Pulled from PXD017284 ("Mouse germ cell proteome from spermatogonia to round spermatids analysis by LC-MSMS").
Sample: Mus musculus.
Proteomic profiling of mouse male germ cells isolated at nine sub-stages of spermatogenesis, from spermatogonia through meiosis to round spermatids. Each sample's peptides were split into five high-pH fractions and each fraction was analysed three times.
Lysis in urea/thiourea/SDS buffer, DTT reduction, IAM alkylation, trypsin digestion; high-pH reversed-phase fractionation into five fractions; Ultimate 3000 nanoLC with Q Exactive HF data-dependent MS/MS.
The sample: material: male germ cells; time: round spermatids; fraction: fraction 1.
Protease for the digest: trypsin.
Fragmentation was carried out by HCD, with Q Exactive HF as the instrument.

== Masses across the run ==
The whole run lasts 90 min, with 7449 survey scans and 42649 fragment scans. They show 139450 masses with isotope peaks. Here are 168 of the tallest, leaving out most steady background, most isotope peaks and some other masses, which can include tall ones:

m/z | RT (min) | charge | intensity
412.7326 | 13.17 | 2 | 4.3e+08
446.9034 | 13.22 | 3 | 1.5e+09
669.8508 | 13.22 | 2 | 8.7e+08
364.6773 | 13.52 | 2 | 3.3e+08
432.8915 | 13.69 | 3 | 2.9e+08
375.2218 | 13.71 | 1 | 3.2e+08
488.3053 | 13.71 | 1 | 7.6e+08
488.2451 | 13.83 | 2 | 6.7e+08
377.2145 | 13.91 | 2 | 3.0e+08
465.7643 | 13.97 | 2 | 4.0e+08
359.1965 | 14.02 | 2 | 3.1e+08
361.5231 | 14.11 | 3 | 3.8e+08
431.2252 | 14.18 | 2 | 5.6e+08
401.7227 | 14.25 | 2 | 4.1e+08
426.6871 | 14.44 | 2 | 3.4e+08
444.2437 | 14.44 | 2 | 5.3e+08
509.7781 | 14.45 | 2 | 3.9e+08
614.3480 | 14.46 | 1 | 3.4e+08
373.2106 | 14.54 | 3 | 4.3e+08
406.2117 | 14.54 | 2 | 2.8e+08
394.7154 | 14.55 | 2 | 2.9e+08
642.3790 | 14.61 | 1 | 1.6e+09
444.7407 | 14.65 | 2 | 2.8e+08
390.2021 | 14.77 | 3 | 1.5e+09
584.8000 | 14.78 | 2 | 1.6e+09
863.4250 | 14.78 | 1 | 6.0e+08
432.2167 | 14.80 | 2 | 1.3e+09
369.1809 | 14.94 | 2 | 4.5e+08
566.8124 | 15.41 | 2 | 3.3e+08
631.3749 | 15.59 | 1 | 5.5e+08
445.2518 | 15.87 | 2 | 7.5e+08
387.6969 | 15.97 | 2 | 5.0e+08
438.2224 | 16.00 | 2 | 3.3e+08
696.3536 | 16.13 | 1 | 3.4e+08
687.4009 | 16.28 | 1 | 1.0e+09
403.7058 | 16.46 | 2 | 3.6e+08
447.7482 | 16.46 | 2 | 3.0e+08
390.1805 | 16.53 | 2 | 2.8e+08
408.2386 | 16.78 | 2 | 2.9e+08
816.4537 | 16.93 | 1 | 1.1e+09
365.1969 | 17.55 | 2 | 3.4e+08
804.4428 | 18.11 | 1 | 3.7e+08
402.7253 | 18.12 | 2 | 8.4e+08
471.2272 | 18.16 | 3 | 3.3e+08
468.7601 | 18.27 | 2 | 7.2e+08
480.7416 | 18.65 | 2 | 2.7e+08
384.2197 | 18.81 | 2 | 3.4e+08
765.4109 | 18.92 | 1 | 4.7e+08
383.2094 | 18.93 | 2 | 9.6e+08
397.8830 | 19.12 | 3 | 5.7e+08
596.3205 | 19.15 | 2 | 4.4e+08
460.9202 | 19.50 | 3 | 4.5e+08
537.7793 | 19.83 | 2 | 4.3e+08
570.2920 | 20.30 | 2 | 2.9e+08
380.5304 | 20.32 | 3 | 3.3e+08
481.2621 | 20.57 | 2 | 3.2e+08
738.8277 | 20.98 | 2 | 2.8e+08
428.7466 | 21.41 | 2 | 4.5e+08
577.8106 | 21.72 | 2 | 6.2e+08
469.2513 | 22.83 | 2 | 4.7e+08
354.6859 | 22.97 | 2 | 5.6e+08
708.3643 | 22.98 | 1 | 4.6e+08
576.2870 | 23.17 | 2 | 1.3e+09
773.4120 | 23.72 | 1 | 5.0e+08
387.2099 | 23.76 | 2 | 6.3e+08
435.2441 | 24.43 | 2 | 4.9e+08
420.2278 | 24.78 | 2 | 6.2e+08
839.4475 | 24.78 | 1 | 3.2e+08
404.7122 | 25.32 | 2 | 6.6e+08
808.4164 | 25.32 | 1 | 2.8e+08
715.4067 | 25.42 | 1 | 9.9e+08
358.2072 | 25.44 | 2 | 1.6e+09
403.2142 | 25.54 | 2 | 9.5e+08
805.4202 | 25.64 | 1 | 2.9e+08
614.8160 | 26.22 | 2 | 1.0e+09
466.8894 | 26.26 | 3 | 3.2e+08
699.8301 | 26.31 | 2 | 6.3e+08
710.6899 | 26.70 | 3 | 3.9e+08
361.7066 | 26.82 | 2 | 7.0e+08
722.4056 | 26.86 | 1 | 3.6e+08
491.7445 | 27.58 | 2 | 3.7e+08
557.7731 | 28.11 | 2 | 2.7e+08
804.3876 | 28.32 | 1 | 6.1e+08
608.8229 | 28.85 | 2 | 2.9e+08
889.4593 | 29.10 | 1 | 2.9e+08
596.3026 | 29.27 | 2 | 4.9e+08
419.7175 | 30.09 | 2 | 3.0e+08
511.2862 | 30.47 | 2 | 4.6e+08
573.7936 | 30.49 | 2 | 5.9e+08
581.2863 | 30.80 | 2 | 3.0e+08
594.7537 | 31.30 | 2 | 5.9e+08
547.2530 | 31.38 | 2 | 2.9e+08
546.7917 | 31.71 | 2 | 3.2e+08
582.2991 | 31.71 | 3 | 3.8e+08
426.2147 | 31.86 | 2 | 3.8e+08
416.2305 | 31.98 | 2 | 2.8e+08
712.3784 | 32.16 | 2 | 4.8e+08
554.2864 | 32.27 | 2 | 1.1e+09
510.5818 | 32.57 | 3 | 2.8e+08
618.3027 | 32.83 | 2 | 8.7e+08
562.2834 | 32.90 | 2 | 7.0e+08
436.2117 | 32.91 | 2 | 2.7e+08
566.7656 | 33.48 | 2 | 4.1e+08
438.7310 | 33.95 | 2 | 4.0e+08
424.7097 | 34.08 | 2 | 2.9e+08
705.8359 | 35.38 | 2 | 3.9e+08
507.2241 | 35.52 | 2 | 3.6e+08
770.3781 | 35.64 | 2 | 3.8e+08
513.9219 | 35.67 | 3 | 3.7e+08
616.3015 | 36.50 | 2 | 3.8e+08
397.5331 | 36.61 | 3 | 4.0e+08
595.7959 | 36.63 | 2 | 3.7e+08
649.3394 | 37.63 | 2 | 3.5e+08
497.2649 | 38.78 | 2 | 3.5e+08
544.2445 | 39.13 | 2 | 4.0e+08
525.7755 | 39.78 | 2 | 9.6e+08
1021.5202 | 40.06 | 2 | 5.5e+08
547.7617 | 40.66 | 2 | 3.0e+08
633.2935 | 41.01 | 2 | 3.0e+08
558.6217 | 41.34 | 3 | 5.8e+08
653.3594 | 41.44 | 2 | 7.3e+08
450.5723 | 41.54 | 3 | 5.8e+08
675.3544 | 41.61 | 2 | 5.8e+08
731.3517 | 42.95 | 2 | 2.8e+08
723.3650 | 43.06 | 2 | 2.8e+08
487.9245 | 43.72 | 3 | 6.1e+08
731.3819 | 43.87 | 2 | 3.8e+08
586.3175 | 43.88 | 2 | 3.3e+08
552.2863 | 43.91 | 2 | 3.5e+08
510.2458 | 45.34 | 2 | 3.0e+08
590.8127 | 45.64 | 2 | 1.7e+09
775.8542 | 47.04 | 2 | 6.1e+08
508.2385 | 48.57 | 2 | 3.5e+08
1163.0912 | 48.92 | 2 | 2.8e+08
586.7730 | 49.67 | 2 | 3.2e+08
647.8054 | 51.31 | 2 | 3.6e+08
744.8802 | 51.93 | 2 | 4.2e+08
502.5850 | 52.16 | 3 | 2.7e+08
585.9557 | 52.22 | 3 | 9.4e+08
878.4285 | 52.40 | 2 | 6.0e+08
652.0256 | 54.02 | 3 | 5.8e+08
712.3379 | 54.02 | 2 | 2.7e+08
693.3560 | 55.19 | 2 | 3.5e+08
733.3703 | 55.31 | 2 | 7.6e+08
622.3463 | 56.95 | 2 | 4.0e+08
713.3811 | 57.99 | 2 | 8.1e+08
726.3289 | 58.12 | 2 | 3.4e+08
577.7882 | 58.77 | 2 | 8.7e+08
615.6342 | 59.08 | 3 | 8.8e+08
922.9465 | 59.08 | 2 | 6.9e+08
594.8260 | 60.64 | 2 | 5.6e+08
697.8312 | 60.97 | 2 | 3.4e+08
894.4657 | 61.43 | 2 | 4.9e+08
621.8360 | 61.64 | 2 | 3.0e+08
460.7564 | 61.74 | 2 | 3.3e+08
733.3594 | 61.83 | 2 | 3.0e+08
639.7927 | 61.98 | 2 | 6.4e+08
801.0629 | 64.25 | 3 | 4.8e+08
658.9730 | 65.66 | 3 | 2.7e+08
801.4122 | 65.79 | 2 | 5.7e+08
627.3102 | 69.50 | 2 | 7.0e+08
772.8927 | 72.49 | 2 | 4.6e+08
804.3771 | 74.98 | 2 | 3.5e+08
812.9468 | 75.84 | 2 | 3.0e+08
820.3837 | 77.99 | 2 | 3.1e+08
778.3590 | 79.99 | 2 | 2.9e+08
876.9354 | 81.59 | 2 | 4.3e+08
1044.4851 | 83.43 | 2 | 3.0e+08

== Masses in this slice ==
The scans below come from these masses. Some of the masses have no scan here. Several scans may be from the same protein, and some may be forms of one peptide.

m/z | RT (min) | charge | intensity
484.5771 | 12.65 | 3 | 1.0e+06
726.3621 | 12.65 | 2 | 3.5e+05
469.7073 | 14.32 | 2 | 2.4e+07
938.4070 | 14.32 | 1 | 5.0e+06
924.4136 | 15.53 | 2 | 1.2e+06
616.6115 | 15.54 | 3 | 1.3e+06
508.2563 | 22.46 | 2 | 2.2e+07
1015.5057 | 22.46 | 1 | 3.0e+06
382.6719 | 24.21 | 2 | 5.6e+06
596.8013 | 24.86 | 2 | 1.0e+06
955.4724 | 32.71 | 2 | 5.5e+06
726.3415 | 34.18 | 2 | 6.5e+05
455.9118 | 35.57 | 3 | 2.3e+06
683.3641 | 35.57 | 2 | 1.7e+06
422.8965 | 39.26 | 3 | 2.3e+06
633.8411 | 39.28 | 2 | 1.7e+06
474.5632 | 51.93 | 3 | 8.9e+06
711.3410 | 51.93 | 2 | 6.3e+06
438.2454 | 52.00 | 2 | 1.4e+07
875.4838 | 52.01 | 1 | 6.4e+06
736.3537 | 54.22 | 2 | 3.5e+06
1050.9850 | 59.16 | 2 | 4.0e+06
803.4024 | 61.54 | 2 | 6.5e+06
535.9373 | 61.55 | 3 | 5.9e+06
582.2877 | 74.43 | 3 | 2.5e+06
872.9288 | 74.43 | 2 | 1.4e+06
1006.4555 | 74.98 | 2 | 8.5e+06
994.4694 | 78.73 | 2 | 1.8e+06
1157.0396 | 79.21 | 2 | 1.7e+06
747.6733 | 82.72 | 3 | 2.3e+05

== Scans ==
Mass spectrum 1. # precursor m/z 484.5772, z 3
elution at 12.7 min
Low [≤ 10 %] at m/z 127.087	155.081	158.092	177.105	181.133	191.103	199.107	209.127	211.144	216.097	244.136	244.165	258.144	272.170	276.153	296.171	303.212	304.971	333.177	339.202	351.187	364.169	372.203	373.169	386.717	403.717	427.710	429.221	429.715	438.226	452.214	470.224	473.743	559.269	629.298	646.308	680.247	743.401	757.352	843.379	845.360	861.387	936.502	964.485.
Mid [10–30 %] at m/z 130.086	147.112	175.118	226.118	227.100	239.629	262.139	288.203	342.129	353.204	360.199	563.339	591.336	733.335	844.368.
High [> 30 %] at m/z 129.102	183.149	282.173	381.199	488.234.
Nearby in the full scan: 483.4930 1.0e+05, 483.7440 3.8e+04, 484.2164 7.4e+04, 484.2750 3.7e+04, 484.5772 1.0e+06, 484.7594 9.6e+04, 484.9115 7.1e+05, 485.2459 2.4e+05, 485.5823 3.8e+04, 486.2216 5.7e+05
First choice: RSHPIQSSAPEDK - confident
Peak labels:
* 147.112 = y1 +K
* 262.139 = y2 +D
* 488.234 = y4 +PE
* 559.269 = y5 +A
* 646.308 = y6 +S
* 733.335 = y7 +S
* 861.387 = y8 +Q
* 244.136 = b2 +RS
* 381.199 = b3 +H
* 191.103 = b3²⁺
* 239.629 = b4²⁺ +P
* 591.336 = b5 +I
* 296.171 = b5²⁺
* 360.199 = b6²⁺ +Q
* 403.717 = b7²⁺ +S
* 964.485 = b9 +SA
* 129.102 = y1-H2O
* 130.086 = y1-NH3
* 373.169 = y3-H2O
* 470.224 = y4-H2O
* 843.379 = y8-H2O
* 844.368 = y8-NH3
* 364.169 = b3-NH3
* 438.226 = b8-H2O²⁺
* 473.743 = b9-H2O²⁺
* 353.204 = a3
* 563.339 = a5
* 936.502 = a9
* 183.149 = internal PI-CO
* 199.107 = internal PE-CO
* 211.144 = internal PI
* 216.097 = internal QS
* 227.100 = internal PE
* 339.202 = internal PIQ
* 342.129 = internal PED

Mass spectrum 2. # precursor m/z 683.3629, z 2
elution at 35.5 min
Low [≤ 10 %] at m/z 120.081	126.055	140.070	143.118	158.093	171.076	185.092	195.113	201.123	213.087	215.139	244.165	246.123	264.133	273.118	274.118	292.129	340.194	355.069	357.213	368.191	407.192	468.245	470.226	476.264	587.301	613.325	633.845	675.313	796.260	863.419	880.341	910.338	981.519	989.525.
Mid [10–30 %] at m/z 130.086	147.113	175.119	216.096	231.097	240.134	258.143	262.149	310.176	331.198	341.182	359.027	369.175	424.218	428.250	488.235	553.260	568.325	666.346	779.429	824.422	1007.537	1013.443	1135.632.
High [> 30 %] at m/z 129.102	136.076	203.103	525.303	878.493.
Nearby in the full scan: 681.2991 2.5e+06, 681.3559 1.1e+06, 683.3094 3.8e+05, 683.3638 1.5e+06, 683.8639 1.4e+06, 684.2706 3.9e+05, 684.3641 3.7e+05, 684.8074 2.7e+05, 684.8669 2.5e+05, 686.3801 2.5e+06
First choice: TEKEVLLENYK - confident
Peak labels:
* 147.113 = y1 +K
* 310.176 = y2 +Y
* 424.218 = y3 +N
* 553.260 = y4 +E
* 666.346 = y5 +L
* 779.429 = y6 +L
* 878.493 = y7 +V
* 1007.537 = y8 +E
* 1135.632 = y9 +K
* 568.325 = y9²⁺
* 231.097 = b2 +TE
* 488.235 = b4 +KE
* 587.301 = b5 +V
* 129.102 = y1-H2O
* 130.086 = y1-NH3
* 407.192 = y3-NH3
* 989.525 = y8-H2O
* 213.087 = b2-H2O
* 341.182 = b3-H2O
* 470.226 = b4-H2O
* 203.103 = a2
* 331.198 = a3
* 240.134 = internal EK-H2O
* 258.143 = internal EK
* 357.213 = internal KEV
* 136.076 = imm Y

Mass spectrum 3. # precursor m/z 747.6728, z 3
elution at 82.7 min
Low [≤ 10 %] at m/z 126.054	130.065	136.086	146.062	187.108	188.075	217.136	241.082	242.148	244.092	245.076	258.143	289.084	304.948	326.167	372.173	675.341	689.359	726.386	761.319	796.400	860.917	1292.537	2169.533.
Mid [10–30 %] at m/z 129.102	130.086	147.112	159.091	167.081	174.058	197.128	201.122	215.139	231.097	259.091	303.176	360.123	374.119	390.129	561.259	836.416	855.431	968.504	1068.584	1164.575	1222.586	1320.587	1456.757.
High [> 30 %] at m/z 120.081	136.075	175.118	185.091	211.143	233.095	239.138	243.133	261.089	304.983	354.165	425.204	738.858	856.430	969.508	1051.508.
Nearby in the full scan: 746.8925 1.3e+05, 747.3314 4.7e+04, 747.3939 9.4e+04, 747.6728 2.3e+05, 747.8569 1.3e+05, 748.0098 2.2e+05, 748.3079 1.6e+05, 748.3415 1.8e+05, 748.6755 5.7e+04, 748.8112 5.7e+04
First choice: EMMEEIENAINTFKEEQR - confident
Peak labels:
* 175.118 = y1 +R
* 303.176 = y2 +Q
* 561.259 = y4 +EE
* 689.359 = y5 +K
* 836.416 = y6 +F
* 1051.508 = y8 +NT
* 1164.575 = y9 +I
* 675.341 = y11²⁺ +NA
* 796.400 = y13²⁺ +IE
* 860.917 = y14²⁺ +E
* 261.089 = b2 +EM
* 374.119 = b3-H2O
* 233.095 = a2
* 354.165 = internal EEI-H2O
* 372.173 = internal EEI
* 390.129 = internal MEE
* 120.081 = imm F

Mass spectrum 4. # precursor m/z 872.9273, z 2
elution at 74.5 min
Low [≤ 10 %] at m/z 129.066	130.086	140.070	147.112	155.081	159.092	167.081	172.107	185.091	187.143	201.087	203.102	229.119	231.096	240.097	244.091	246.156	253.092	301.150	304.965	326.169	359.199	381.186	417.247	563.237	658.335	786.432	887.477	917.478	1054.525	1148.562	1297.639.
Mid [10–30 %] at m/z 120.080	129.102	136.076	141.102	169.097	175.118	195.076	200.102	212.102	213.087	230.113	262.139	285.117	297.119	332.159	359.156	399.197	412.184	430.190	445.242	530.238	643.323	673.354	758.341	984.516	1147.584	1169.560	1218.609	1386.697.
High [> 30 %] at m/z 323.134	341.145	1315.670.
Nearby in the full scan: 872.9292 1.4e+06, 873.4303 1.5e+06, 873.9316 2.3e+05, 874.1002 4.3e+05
First choice: ETQAPAYLIDLMHDK - confident
Peak labels:
* 147.112 = y1 +K
* 262.139 = y2 +D
* 399.197 = y3 +H
* 530.238 = y4 +M
* 643.323 = y5 +L
* 758.341 = y6 +D
* 984.516 = y8 +LI
* 1147.584 = y9 +Y
* 1218.609 = y10 +A
* 1315.670 = y11 +P
* 658.335 = y11²⁺
* 1386.697 = y12 +A
* 231.096 = b2 +ET
* 359.156 = b3 +Q
* 430.190 = b4 +A
* 129.102 = y1-H2O
* 130.086 = y1-NH3
* 381.186 = y3-H2O
* 1297.639 = y11-H2O
* 213.087 = b2-H2O
* 341.145 = b3-H2O
* 412.184 = b4-H2O
* 203.102 = a2
* 141.102 = internal AP-CO
* 169.097 = internal AP
* 172.107 = internal QA-CO
* 200.102 = internal QA
* 212.102 = internal TQ-H2O
* 229.119 = internal ID
* 230.113 = internal TQ
* 253.092 = internal HD
* 301.150 = internal TQA
* 332.159 = internal PAY
* 445.242 = internal PAYL
* 673.354 = internal PAYLID
* 136.076 = imm Y

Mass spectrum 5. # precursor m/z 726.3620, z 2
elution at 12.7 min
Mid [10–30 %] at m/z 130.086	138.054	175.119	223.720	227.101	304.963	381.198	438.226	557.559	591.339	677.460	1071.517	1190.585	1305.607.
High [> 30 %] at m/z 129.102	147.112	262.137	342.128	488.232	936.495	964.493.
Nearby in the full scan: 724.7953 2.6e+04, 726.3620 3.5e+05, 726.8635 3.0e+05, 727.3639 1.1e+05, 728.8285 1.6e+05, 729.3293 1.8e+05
The same neutral mass as scan 1, in a different charge state and at about the same time. The peaks in common include that scan's b3, b5, b9, y1, y2 and y4.
First choice: RSHPIQSSAPEDK - probable
Peak labels:
* 147.112 = y1 +K
* 262.137 = y2 +D
* 488.232 = y4 +PE
* 1071.517 = y10
* 381.198 = b3 +RSH
* 591.339 = b5 +PI
* 964.493 = b9
* 1190.585 = b11 +PE
* 1305.607 = b12 +D
* 129.102 = y1-H2O
* 130.086 = y1-NH3
* 438.226 = b8-H2O²⁺
* 936.495 = a9
* 227.101 = internal PE
* 342.128 = internal PED

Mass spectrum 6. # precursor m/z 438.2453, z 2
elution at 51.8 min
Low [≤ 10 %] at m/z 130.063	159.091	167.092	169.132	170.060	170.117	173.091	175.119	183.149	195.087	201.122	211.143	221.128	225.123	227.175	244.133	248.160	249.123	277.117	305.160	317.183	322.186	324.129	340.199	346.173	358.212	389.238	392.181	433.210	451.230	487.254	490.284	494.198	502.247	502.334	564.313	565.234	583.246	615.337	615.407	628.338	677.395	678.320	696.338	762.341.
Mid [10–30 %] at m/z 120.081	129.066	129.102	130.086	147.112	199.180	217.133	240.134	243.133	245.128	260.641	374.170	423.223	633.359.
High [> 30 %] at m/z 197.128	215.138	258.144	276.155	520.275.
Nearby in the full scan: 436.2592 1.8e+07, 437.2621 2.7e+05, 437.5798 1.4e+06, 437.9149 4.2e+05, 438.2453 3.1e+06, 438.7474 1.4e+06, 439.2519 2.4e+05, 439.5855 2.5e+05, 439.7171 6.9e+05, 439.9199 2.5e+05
First choice: EILPFEK - confident
Peak labels:
* 147.112 = y1 +K
* 276.155 = y2 +E
* 423.223 = y3 +F
* 520.275 = y4 +P
* 260.641 = y4²⁺
* 633.359 = y5 +L
* 317.183 = y5²⁺
* 243.133 = b2 +EI
* 129.102 = y1-H2O
* 130.086 = y1-NH3
* 258.144 = y2-H2O
* 225.123 = b2-H2O
* 215.138 = a2
* 183.149 = internal LP-CO
* 199.180 = internal IL-CO
* 211.143 = internal LP
* 217.133 = internal PF-CO
* 227.175 = internal IL
* 245.128 = internal PF
* 249.123 = internal FE-CO
* 277.117 = internal FE
* 358.212 = internal LPF
* 374.170 = internal PFE
* 487.254 = internal LPFE
* 120.081 = imm F

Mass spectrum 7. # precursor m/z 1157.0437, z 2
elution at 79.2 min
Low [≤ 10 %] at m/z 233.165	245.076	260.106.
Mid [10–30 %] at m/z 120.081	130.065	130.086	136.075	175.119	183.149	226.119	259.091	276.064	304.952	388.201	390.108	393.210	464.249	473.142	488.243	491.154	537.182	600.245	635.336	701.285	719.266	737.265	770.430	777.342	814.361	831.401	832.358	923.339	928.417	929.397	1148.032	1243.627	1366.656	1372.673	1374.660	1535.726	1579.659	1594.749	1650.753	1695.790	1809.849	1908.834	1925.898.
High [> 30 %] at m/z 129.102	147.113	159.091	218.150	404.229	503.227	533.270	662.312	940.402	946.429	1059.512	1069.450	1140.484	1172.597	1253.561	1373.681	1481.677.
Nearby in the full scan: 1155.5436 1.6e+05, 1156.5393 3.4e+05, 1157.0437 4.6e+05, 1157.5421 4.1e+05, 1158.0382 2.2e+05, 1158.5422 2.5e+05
First choice: KVC(+57.02)DNTLDIIAEYDEEWAK at M+1 - confident
Peak labels:
* 147.113 = y1 +K
* 218.150 = y2 +A
* 404.229 = y3 +W
* 533.270 = y4 +E
* 662.312 = y5 +E
* 777.342 = y6 +D
* 940.402 = y7 +Y
* 1069.450 = y8 +E
* 1140.484 = y9 +A
* 1253.561 = y10 +I
* 1366.656 = y11 +I
* 1481.677 = y12 +D
* 1594.749 = y13 +L
* 1695.790 = y14 +T
* 1809.849 = y15 +N
* 388.201 = b3 +KVC(+57.02)
* 503.227 = b4 +D
* 831.401 = b7 +NTL
* 946.429 = b8 +D
* 1059.512 = b9 +I
* 1172.597 = b10 +I
* 1243.627 = b11 +A
* 1372.673 = b12 +E
* 1535.726 = b13 +Y
* 1650.753 = b14 +D
* 1908.834 = b16 +EE
* 129.102 = y1-H2O
* 130.086 = y1-NH3
* 600.245 = b5-NH3
* 701.285 = b6-NH3
* 928.417 = b8-H2O
* 929.397 = b8-NH3
* 1148.032 = p-NH3²⁺
* 245.076 = internal DE
* 259.091 = internal EE
* 260.106 = internal VC(+57.02)
* 276.064 = internal C(+57.02)D
* 390.108 = internal C(+57.02)DN
* 491.154 = internal C(+57.02)DNT
* 537.182 = internal EYDE
* 136.075 = imm Y
* 159.091 = imm W
* 1373.681 = b12 M+1

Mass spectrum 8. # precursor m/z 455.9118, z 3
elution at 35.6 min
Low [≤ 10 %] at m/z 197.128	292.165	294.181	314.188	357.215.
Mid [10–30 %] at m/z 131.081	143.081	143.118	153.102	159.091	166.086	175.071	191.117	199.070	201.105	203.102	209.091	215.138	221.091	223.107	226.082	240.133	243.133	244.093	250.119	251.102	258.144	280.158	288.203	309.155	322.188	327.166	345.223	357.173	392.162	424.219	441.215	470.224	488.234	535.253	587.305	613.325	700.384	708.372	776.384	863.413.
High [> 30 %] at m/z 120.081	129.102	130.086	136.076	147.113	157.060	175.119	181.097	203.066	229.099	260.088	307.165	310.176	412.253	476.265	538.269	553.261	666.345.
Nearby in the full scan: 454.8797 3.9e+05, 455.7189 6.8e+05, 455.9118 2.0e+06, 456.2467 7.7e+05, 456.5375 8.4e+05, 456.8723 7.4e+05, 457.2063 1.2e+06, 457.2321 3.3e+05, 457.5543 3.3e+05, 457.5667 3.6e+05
The same neutral mass as scan 2, at another charge and at about the same time. The peaks in common include that scan's b4, b5, y1, y2, y3, y4 and y5.
First choice: TEKEVLLENYK - confident
Peak labels:
* 147.113 = y1 +K
* 310.176 = y2 +Y
* 424.219 = y3 +N
* 553.261 = y4 +E
* 666.345 = y5 +L
* 488.234 = b4
* 587.305 = b5 +V
* 700.384 = b6 +L
* 129.102 = y1-H2O
* 130.086 = y1-NH3
* 292.165 = y2-H2O
* 535.253 = y4-H2O
* 470.224 = b4-H2O
* 203.102 = a2
* 357.215 = internal KEV
* 136.076 = imm Y

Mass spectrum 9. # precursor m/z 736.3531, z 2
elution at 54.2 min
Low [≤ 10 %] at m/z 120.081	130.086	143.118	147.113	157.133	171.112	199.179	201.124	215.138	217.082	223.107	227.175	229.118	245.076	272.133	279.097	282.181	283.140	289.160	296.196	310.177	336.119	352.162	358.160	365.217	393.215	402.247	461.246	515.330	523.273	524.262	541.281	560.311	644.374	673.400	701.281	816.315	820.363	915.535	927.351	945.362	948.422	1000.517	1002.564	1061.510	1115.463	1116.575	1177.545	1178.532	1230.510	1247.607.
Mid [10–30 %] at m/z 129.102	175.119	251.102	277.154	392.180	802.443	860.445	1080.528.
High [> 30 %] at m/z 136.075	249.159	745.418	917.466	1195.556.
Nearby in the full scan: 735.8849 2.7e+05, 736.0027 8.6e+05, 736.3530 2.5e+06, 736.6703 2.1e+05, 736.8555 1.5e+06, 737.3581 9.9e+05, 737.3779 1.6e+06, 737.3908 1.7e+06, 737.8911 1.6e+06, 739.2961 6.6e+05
First choice: YIDYGN(+0.98)TEILNR - confident
Peak labels:
* 175.119 = y1 +R
* 289.160 = y2 +N
* 402.247 = y3 +L
* 515.330 = y4 +I
* 644.374 = y5 +E
* 745.418 = y6 +T
* 860.445 = y7 +N(+0.98)
* 917.466 = y8 +G
* 1080.528 = y9 +Y
* 1195.556 = y10 +D
* 277.154 = b2 +YI
* 392.180 = b3 +D
* 272.133 = y2-NH3
* 1177.545 = y10-H2O
* 1178.532 = y10-NH3
* 249.159 = a2
* 199.179 = internal IL-CO
* 201.124 = internal ID-CO
* 217.082 = internal N(+0.98)T
* 227.175 = internal IL
* 229.118 = internal ID
* 251.102 = internal DY-CO
* 279.097 = internal DY
* 336.119 = internal DYG
* 136.075 = imm Y

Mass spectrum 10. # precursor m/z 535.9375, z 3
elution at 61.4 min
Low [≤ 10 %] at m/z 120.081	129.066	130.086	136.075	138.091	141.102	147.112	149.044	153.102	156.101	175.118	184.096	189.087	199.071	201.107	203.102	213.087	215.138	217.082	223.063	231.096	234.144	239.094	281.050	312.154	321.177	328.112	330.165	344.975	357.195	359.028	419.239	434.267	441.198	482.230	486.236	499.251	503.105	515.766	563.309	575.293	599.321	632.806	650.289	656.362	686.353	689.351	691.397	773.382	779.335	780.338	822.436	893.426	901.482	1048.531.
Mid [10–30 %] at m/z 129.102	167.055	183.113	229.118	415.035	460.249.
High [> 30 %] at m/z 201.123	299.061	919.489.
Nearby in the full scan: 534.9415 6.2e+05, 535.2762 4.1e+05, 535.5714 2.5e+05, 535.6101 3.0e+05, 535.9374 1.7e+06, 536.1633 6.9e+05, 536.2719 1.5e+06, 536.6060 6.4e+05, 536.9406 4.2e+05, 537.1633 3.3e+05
First choice: DLLDTEPMKELSSK - confident
Peak labels:
* 147.112 = y1 +K
* 234.144 = y2 +S
* 321.177 = y3 +S
* 691.397 = y6 +KEL
* 822.436 = y7 +M
* 919.489 = y8 +P
* 460.249 = y8²⁺
* 1048.531 = y9 +E
* 575.293 = y10²⁺ +T
* 632.806 = y11²⁺ +D
* 689.351 = y12²⁺ +L
* 229.118 = b2 +DL
* 129.102 = y1-H2O
* 130.086 = y1-NH3
* 901.482 = y8-H2O
* 515.766 = y9-H2O²⁺
* 201.123 = a2
* 189.087 = internal DT-CO
* 199.071 = internal DT-H2O
* 203.102 = internal TE-CO
* 213.087 = internal TE-H2O
* 217.082 = internal DT
* 231.096 = internal TE
* 312.154 = internal LDT-H2O
* 330.165 = internal LDT
* 357.195 = internal PMK
* 486.236 = internal EPMK
* 599.321 = internal PMKEL
* 686.353 = internal PMKELS

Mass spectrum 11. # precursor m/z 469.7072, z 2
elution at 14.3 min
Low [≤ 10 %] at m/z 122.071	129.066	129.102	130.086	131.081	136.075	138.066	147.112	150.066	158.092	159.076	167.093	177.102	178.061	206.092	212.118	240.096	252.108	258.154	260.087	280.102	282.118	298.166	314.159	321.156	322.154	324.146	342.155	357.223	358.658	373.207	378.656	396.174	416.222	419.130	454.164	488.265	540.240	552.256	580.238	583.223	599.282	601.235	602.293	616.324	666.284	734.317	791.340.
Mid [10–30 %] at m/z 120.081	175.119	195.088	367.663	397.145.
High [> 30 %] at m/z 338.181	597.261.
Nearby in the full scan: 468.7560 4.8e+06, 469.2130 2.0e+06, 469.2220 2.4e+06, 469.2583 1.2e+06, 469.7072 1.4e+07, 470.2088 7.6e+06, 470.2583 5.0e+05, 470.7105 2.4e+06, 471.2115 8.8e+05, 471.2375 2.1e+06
First choice: FGHGSDYR - confident
Peak labels:
* 175.119 = y1 +R
* 338.181 = y2 +Y
* 540.240 = y4 +SD
* 597.261 = y5 +G
* 734.317 = y6 +H
* 367.663 = y6²⁺
* 791.340 = y7 +G
* 396.174 = y7²⁺
* 342.155 = b3 +FGH
* 601.235 = b6 +GSD
* 158.092 = y1-NH3
* 321.156 = y2-NH3
* 580.238 = y5-NH3
* 358.658 = y6-H2O²⁺
* 324.146 = b3-H2O
* 583.223 = b6-H2O
* 177.102 = a2
* 314.159 = a3
* 167.093 = internal GH-CO
* 195.088 = internal GH
* 252.108 = internal GHG
* 260.087 = internal GSD
* 282.118 = internal HGS
* 397.145 = internal HGSD
* 120.081 = imm F
* 136.075 = imm Y

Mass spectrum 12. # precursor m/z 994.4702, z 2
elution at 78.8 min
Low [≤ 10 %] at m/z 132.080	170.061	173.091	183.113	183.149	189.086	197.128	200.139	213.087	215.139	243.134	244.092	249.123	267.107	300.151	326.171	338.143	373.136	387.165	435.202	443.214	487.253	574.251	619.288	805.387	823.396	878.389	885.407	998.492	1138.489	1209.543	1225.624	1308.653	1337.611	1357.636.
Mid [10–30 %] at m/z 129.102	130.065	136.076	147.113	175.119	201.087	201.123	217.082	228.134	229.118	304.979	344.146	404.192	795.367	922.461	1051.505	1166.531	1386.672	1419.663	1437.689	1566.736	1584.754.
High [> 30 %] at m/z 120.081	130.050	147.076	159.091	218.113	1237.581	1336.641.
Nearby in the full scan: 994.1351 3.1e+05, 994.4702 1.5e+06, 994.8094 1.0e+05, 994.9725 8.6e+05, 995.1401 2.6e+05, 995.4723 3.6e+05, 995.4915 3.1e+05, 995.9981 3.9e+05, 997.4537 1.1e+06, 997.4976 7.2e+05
First choice: VEDVVGSHVEDAVTFWAQ - confident
Peak labels:
* 147.076 = y1 +Q
* 218.113 = y2 +A
* 404.192 = y3 +W
* 229.118 = b2 +VE
* 344.146 = b3 +D
* 443.214 = b4 +V
* 823.396 = b8
* 922.461 = b9 +V
* 1051.505 = b10 +E
* 1166.531 = b11 +D
* 1237.581 = b12 +A
* 619.288 = b12²⁺
* 1336.641 = b13 +V
* 1437.689 = b14 +T
* 1584.754 = b15 +F
* 130.050 = y1-NH3
* 201.087 = y2-NH3
* 387.165 = y3-NH3
* 805.387 = b8-H2O
* 1419.663 = b14-H2O
* 1566.736 = b15-H2O
* 201.123 = a2
* 249.123 = internal TF
* 435.202 = internal TFW
* 120.081 = imm F
* 159.091 = imm W

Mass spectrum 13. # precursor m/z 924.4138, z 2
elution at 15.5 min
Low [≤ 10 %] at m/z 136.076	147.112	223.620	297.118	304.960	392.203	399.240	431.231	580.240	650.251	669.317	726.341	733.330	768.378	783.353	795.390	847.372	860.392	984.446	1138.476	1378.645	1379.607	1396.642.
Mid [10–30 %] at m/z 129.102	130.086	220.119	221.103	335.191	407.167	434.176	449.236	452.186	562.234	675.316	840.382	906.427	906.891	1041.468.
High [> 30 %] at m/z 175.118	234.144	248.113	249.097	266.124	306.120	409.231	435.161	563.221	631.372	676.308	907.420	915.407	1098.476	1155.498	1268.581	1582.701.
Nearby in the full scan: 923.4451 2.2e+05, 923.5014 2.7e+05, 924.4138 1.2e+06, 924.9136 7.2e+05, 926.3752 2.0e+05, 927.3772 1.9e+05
First choice: QHGEQLGGGGSGGGGYNTSK - confident
Peak labels:
* 147.112 = y1 +K
* 234.144 = y2 +S
* 335.191 = y3 +T
* 449.236 = y4 +N
* 669.317 = y6 +GY
* 726.341 = y7 +G
* 783.353 = y8 +G
* 840.382 = y9 +G
* 1098.476 = y13
* 1155.498 = y14 +G
* 1268.581 = y15 +L
* 1396.642 = y16 +Q
* 1582.701 = y18 +GE
* 860.392 = y19²⁺ +H
* 266.124 = b2 +QH
* 452.186 = b4 +GE
* 580.240 = b5 +Q
* 129.102 = y1-H2O
* 130.086 = y1-NH3
* 1138.476 = y14-NH3
* 1379.607 = y16-NH3
* 248.113 = b2-H2O
* 249.097 = b2-NH3
* 306.120 = b3-NH3
* 434.176 = b4-H2O
* 435.161 = b4-NH3
* 562.234 = b5-H2O
* 563.221 = b5-NH3
* 675.316 = b6-H2O
* 676.308 = b6-NH3
* 733.330 = b7-NH3
* 847.372 = b9-NH3
* 915.407 = p-H2O²⁺
* 136.076 = imm Y

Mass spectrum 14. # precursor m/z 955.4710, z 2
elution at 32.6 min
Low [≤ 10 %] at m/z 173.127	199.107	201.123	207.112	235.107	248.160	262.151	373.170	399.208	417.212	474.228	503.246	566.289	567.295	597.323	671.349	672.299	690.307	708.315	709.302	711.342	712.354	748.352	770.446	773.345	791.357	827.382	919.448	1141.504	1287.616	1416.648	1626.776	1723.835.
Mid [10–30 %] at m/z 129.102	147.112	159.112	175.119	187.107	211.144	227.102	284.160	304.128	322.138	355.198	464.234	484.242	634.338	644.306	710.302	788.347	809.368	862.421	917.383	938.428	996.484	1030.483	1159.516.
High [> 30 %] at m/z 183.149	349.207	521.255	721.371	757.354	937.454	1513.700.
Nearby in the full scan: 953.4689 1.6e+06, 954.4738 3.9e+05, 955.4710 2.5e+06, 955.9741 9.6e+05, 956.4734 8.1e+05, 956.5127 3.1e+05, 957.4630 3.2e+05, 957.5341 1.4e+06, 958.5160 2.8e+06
First choice: SVPIPEKEIEC(+57.02)TQHSR - confident
Peak labels:
* 175.119 = y1 +R
* 262.151 = y2 +S
* 399.208 = y3 +H
* 788.347 = y6 +C(+57.02)TQ
* 917.383 = y7 +E
* 1030.483 = y8 +I
* 1159.516 = y9 +E
* 1287.616 = y10 +K
* 644.306 = y10²⁺
* 1416.648 = y11 +E
* 1513.700 = y12 +P
* 757.354 = y12²⁺
* 1626.776 = y13 +I
* 1723.835 = y14 +P
* 862.421 = y14²⁺
* 187.107 = b2 +SV
* 284.160 = b3 +P
* 1141.504 = y9-H2O
* 748.352 = y12-H2O²⁺
* 159.112 = a2
* 183.149 = internal PI-CO
* 199.107 = internal PE-CO
* 211.144 = internal PI
* 227.102 = internal PE
* 355.198 = internal PEK
* 597.323 = internal PEKEI

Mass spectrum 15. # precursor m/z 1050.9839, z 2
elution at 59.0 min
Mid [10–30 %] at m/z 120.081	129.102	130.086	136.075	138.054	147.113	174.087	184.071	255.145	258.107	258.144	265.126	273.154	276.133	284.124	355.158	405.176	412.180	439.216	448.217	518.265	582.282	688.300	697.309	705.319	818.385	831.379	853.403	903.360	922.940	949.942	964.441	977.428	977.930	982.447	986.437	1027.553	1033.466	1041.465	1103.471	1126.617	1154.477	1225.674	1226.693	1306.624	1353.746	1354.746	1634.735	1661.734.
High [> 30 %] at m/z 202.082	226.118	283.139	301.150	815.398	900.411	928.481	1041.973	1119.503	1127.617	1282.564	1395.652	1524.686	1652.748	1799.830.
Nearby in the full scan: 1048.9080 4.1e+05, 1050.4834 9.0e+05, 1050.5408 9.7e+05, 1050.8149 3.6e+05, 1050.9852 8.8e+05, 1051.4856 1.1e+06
First choice: NSVFQEIYHEREEYEK at M+1 - confident
Peak labels:
* 147.113 = y1 +K
* 439.216 = y3 +YE
* 697.309 = y5 +EE
* 853.403 = y6 +R
* 982.447 = y7 +E
* 1119.503 = y8 +H
* 1282.564 = y9 +Y
* 1395.652 = y10 +I
* 1524.686 = y11 +E
* 1652.748 = y12 +Q
* 1799.830 = y13 +F
* 900.411 = y13²⁺
* 949.942 = y14²⁺ +V
* 202.082 = b2 +NS
* 301.150 = b3 +V
* 448.217 = b4 +F
* 705.319 = b6 +QE
* 1661.734 = b13
* 831.379 = b13²⁺
* 977.428 = b15²⁺ +YE
* 129.102 = y1-H2O
* 130.086 = y1-NH3
* 258.144 = y2-H2O
* 1634.735 = y12-H2O
* 184.071 = b2-H2O
* 283.139 = b3-H2O
* 284.124 = b3-NH3
* 688.300 = b6-NH3
* 964.441 = b8-NH3
* 174.087 = a2
* 273.154 = a3
* 1041.465 = p-H2O²⁺
* 1041.973 = p-NH3²⁺
* 258.107 = internal QE
* 276.133 = internal FQ
* 405.176 = internal FQE
* 120.081 = imm F
* 136.075 = imm Y
* 977.930 = b15²⁺ M+1

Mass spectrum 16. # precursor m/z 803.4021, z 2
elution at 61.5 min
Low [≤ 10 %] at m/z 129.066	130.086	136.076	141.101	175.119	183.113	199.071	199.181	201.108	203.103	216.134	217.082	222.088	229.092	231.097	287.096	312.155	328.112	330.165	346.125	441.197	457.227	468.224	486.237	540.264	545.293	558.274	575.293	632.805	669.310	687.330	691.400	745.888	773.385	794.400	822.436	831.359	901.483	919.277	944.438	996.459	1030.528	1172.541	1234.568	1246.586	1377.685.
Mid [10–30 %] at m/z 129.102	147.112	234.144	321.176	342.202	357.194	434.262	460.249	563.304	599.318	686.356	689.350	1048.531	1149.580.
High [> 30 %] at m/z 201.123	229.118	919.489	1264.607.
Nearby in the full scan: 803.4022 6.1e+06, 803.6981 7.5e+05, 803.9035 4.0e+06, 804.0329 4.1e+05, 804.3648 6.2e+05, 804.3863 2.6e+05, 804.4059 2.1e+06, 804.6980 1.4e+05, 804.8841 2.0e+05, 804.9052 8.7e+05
The same neutral mass as scan 10, at another charge and at about the same time. The peaks in common include scan 10's y6, y7, y8, y8²⁺, y9, y10²⁺, y11²⁺ and y12²⁺.
First choice: DLLDTEPMKELSSK - confident
Peak labels:
* 147.112 = y1 +K
* 234.144 = y2 +S
* 321.176 = y3 +S
* 434.262 = y4 +L
* 563.304 = y5 +E
* 691.400 = y6 +K
* 822.436 = y7 +M
* 919.489 = y8 +P
* 460.249 = y8²⁺
* 1048.531 = y9 +E
* 1149.580 = y10 +T
* 575.293 = y10²⁺
* 1264.607 = y11 +D
* 632.805 = y11²⁺
* 1377.685 = y12 +L
* 689.350 = y12²⁺
* 745.888 = y13²⁺ +L
* 229.118 = b2 +DL
* 342.202 = b3 +L
* 457.227 = b4 +D
* 558.274 = b5 +T
* 1172.541 = b10
* 129.102 = y1-H2O
* 130.086 = y1-NH3
* 216.134 = y2-H2O
* 545.293 = y5-H2O
* 901.483 = y8-H2O
* 1030.528 = y9-H2O
* 1246.586 = y11-H2O
* 540.264 = b5-H2O
* 669.310 = b6-H2O
* 201.123 = a2
* 794.400 = p-H2O²⁺
* 199.071 = internal DT-H2O
* 203.103 = internal TE-CO
* 217.082 = internal DT
* 231.097 = internal TE
* 312.155 = internal LDT-H2O
* 328.112 = internal DTE-H2O
* 330.165 = internal LDT
* 346.125 = internal DTE
* 357.194 = internal PMK
* 486.237 = internal EPMK
* 599.318 = internal PMKEL
* 686.356 = internal PMKELS

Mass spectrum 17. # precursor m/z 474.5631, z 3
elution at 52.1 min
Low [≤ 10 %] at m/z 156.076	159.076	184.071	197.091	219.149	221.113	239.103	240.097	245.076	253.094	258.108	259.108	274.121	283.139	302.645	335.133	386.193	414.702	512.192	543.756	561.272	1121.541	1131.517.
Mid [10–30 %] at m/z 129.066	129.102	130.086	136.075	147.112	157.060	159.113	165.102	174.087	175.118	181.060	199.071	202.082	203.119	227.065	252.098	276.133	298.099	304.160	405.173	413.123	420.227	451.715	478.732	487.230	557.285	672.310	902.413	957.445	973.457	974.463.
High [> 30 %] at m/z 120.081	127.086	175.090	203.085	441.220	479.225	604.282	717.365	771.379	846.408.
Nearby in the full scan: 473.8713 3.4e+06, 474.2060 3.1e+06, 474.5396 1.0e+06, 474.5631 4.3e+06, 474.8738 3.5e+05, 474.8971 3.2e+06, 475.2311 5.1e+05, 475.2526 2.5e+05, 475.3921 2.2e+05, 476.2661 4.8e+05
First choice: NSVFQEIYHER - confident
Peak labels:
* 175.118 = y1 +R
* 304.160 = y2 +E
* 441.220 = y3 +H
* 221.113 = y3²⁺
* 604.282 = y4 +Y
* 302.645 = y4²⁺
* 717.365 = y5 +I
* 846.408 = y6 +E
* 974.463 = y7 +Q
* 1121.541 = y8 +F
* 561.272 = y8²⁺
* 202.082 = b2 +NS
* 414.702 = y6-H2O²⁺
* 957.445 = y7-NH3
* 478.732 = y7-H2O²⁺
* 479.225 = y7-NH3²⁺
* 184.071 = b2-H2O
* 283.139 = b3-H2O
* 174.087 = a2
* 240.097 = internal QE-H2O
* 258.108 = internal QE
* 276.133 = internal FQ
* 405.173 = internal FQE
* 120.081 = imm F
* 136.075 = imm Y
Likely co-fragmented peptide: EDAMAMVDHC(+57.02)LK [z=3] - y1 147.112, b2 245.076, y3 420.227, y4 557.285, y5 672.310, y6 771.379, y7 902.413, y8 973.457

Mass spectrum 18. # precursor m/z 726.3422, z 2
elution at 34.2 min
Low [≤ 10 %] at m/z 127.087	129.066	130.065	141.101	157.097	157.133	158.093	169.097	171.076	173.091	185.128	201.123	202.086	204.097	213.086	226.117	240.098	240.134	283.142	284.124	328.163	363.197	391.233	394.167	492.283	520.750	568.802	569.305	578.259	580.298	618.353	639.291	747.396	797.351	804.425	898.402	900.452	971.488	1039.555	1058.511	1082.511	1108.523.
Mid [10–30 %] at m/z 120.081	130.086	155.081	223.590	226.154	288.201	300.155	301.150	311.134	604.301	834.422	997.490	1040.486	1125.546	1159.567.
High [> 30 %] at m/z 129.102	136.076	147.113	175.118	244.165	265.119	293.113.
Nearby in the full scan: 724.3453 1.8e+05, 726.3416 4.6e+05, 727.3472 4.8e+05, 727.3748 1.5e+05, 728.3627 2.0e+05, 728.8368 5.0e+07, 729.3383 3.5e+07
First choice: YETSAGN(+0.98)HVTFPK - probable
Peak labels:
* 147.113 = y1 +K
* 244.165 = y2 +P
* 391.233 = y3 +F
* 492.283 = y4 +T
* 900.452 = y8
* 971.488 = y9 +A
* 1058.511 = y10 +S
* 1159.567 = y11 +T
* 580.298 = y11²⁺
* 293.113 = b2 +YE
* 394.167 = b3 +T
* 129.102 = y1-H2O
* 130.086 = y1-NH3
* 226.154 = y2-H2O
* 265.119 = a2
* 129.066 = internal AG
* 201.123 = internal VT
* 120.081 = imm F
* 136.076 = imm Y

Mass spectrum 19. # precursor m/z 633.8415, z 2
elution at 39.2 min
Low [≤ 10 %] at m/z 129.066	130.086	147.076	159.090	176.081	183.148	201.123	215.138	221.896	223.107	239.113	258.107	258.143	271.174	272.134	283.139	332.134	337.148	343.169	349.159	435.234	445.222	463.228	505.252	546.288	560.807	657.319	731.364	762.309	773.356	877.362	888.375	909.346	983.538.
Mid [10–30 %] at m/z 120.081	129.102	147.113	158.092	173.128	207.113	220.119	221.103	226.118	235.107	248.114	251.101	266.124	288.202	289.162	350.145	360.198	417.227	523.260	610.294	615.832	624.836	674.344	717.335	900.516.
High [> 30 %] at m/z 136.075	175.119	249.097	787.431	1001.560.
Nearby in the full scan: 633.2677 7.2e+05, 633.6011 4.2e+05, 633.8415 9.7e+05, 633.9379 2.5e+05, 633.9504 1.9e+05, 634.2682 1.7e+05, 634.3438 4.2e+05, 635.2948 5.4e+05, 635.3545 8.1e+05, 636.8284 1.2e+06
First choice: QHTLLQEELR - confident
Peak labels:
* 175.119 = y1 +R
* 288.202 = y2 +L
* 546.288 = y4 +EE
* 674.344 = y5 +Q
* 787.431 = y6 +L
* 900.516 = y7 +L
* 1001.560 = y8 +T
* 266.124 = b2 +QH
* 158.092 = y1-NH3
* 271.174 = y2-NH3
* 657.319 = y5-NH3
* 560.807 = y9-H2O²⁺
* 248.114 = b2-H2O
* 249.097 = b2-NH3
* 349.159 = b3-H2O
* 350.145 = b3-NH3
* 463.228 = b4-NH3
* 624.836 = p-H2O²⁺

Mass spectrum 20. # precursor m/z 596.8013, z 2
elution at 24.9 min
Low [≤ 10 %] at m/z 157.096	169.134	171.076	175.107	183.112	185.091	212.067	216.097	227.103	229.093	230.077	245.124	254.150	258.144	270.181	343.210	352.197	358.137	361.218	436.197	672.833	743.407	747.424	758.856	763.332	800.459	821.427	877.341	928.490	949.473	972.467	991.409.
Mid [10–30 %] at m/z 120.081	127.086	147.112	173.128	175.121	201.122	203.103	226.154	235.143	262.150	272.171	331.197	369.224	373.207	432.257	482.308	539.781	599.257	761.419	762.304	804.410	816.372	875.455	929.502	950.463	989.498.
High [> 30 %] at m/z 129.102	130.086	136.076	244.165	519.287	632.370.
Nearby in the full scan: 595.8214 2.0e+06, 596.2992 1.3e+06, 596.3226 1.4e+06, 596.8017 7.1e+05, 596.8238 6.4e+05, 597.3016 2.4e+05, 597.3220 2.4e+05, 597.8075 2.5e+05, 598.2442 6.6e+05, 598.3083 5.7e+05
First choice: TTNNELSAVSR at M+1 - confident
Peak labels:
* 175.121 = y1 +R
* 262.150 = y2 +S
* 361.218 = y3 +V
* 432.257 = y4 +A
* 519.287 = y5 +S
* 632.370 = y6 +L
* 761.419 = y7 +E
* 875.455 = y8 +N
* 989.498 = y9 +N
* 203.103 = b2 +TT
* 245.124 = y2-NH3
* 343.210 = y3-H2O
* 743.407 = y7-H2O
* 972.467 = y9-NH3
* 185.091 = b2-H2O
* 175.107 = a2
* 258.144 = internal SAV
* 358.137 = internal NNE

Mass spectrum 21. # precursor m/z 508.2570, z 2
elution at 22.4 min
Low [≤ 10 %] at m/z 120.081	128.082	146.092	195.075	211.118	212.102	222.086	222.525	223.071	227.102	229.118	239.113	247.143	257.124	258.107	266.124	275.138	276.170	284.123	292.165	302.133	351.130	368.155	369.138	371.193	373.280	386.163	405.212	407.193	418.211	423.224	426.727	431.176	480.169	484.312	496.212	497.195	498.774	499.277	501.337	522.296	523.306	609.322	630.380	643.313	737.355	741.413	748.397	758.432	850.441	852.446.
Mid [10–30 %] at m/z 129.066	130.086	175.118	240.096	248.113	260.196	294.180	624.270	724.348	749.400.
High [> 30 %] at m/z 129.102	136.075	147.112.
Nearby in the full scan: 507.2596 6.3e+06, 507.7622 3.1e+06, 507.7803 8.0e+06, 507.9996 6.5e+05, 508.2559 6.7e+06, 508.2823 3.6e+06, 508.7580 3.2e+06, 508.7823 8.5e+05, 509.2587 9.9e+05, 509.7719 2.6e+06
First choice: YKDSVEFK - confident
Peak labels:
* 147.112 = y1 +K
* 294.180 = y2 +F
* 423.224 = y3 +E
* 522.296 = y4 +V
* 609.322 = y5 +S
* 724.348 = y6 +D
* 852.446 = y7 +K
* 426.727 = y7²⁺
* 292.165 = b2 +YK
* 407.193 = b3 +D
* 129.102 = y1-H2O
* 130.086 = y1-NH3
* 276.170 = y2-H2O
* 405.212 = y3-H2O
* 418.211 = y7-NH3²⁺
* 275.138 = b2-NH3
* 284.123 = internal DSV-H2O
* 302.133 = internal DSV
* 431.176 = internal DSVE
* 120.081 = imm F
* 136.075 = imm Y

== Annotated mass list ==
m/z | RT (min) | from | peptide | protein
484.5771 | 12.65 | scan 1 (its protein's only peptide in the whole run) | RSHPIQSSAPEDK | Rad9b (rests on one peptide)
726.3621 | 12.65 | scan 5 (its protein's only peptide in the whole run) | RSHPIQSSAPEDK | Rad9b (rests on one peptide)
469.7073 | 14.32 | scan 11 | FGHGSDYR | Sltm
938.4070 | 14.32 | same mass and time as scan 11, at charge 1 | FGHGSDYR | Sltm
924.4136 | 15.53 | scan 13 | QHGEQLGGGGSGGGGYNTSK | Pum1
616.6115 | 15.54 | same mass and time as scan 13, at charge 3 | QHGEQLGGGGSGGGGYNTSK | Pum1
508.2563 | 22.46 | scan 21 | YKDSVEFK | Stk31
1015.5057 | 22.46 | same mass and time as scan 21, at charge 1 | YKDSVEFK | Stk31
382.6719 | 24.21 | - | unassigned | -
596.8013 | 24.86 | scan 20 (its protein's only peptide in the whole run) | TTNNELSAVSR at M+1 | Ccdc112 (rests on one peptide)
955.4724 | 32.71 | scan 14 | SVPIPEKEIEC(+57.02)TQHSR | Stk31
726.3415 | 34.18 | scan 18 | YETSAGN(+0.98)HVTFPK | Stk31
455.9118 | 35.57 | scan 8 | TEKEVLLENYK | Stk31
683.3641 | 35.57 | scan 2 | TEKEVLLENYK | Stk31
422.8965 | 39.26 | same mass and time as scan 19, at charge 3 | QHTLLQEELR | Arhgef2
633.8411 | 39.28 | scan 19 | QHTLLQEELR | Arhgef2
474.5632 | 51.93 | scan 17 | NSVFQEIYHER | Stk31
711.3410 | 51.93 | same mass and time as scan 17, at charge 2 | NSVFQEIYHER | Stk31
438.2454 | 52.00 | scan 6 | EILPFEK | Sltm
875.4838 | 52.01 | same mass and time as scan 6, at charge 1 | EILPFEK | Sltm
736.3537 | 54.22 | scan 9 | YIDYGN(+0.98)TEILNR | Stk31
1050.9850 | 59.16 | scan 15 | NSVFQEIYHEREEYEK at M+1 | Stk31
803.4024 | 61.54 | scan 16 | DLLDTEPMKELSSK | Stk31
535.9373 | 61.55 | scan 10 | DLLDTEPMKELSSK | Stk31
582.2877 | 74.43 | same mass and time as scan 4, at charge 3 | ETQAPAYLIDLMHDK | Kifap3
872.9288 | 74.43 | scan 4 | ETQAPAYLIDLMHDK | Kifap3
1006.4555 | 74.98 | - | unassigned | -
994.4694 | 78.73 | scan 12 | VEDVVGSHVEDAVTFWAQ | Stk31
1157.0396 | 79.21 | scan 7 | KVC(+57.02)DNTLDIIAEYDEEWAK at M+1 | Kifap3
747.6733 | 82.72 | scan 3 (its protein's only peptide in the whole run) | EMMEEIENAINTFKEEQR | Ccdc112 (rests on one peptide)

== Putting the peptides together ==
- Scans 2, 8, 9, 10, 12, 14, 15, 16, 17, 18 and 21: 9 peptides of Serine/threonine-protein kinase 31 (Stk31, Q99MW1). These scans cover residues 33-50, 113-124, 269-281, 315-325, 607-614, 677-692, 730-743 and 980-995 of its 1018 residues.
- Scans 3 and 20: 2 peptides of Coiled-coil domain-containing protein 112 (Ccdc112, A0AUP1). These scans cover residues 74-91 and 103-113 of its 442 residues.
- Scans 4 and 7: 2 peptides of Kinesin-associated protein 3 (Kifap3, P70188). These scans cover residues 631-645 and 651-669 of its 793 residues.
- Scans 6 and 11: 2 peptides of SAFB-like transcription modulator (Sltm, Q8CH25). These scans cover residues 602-608 and 754-761 of its 1031 residues.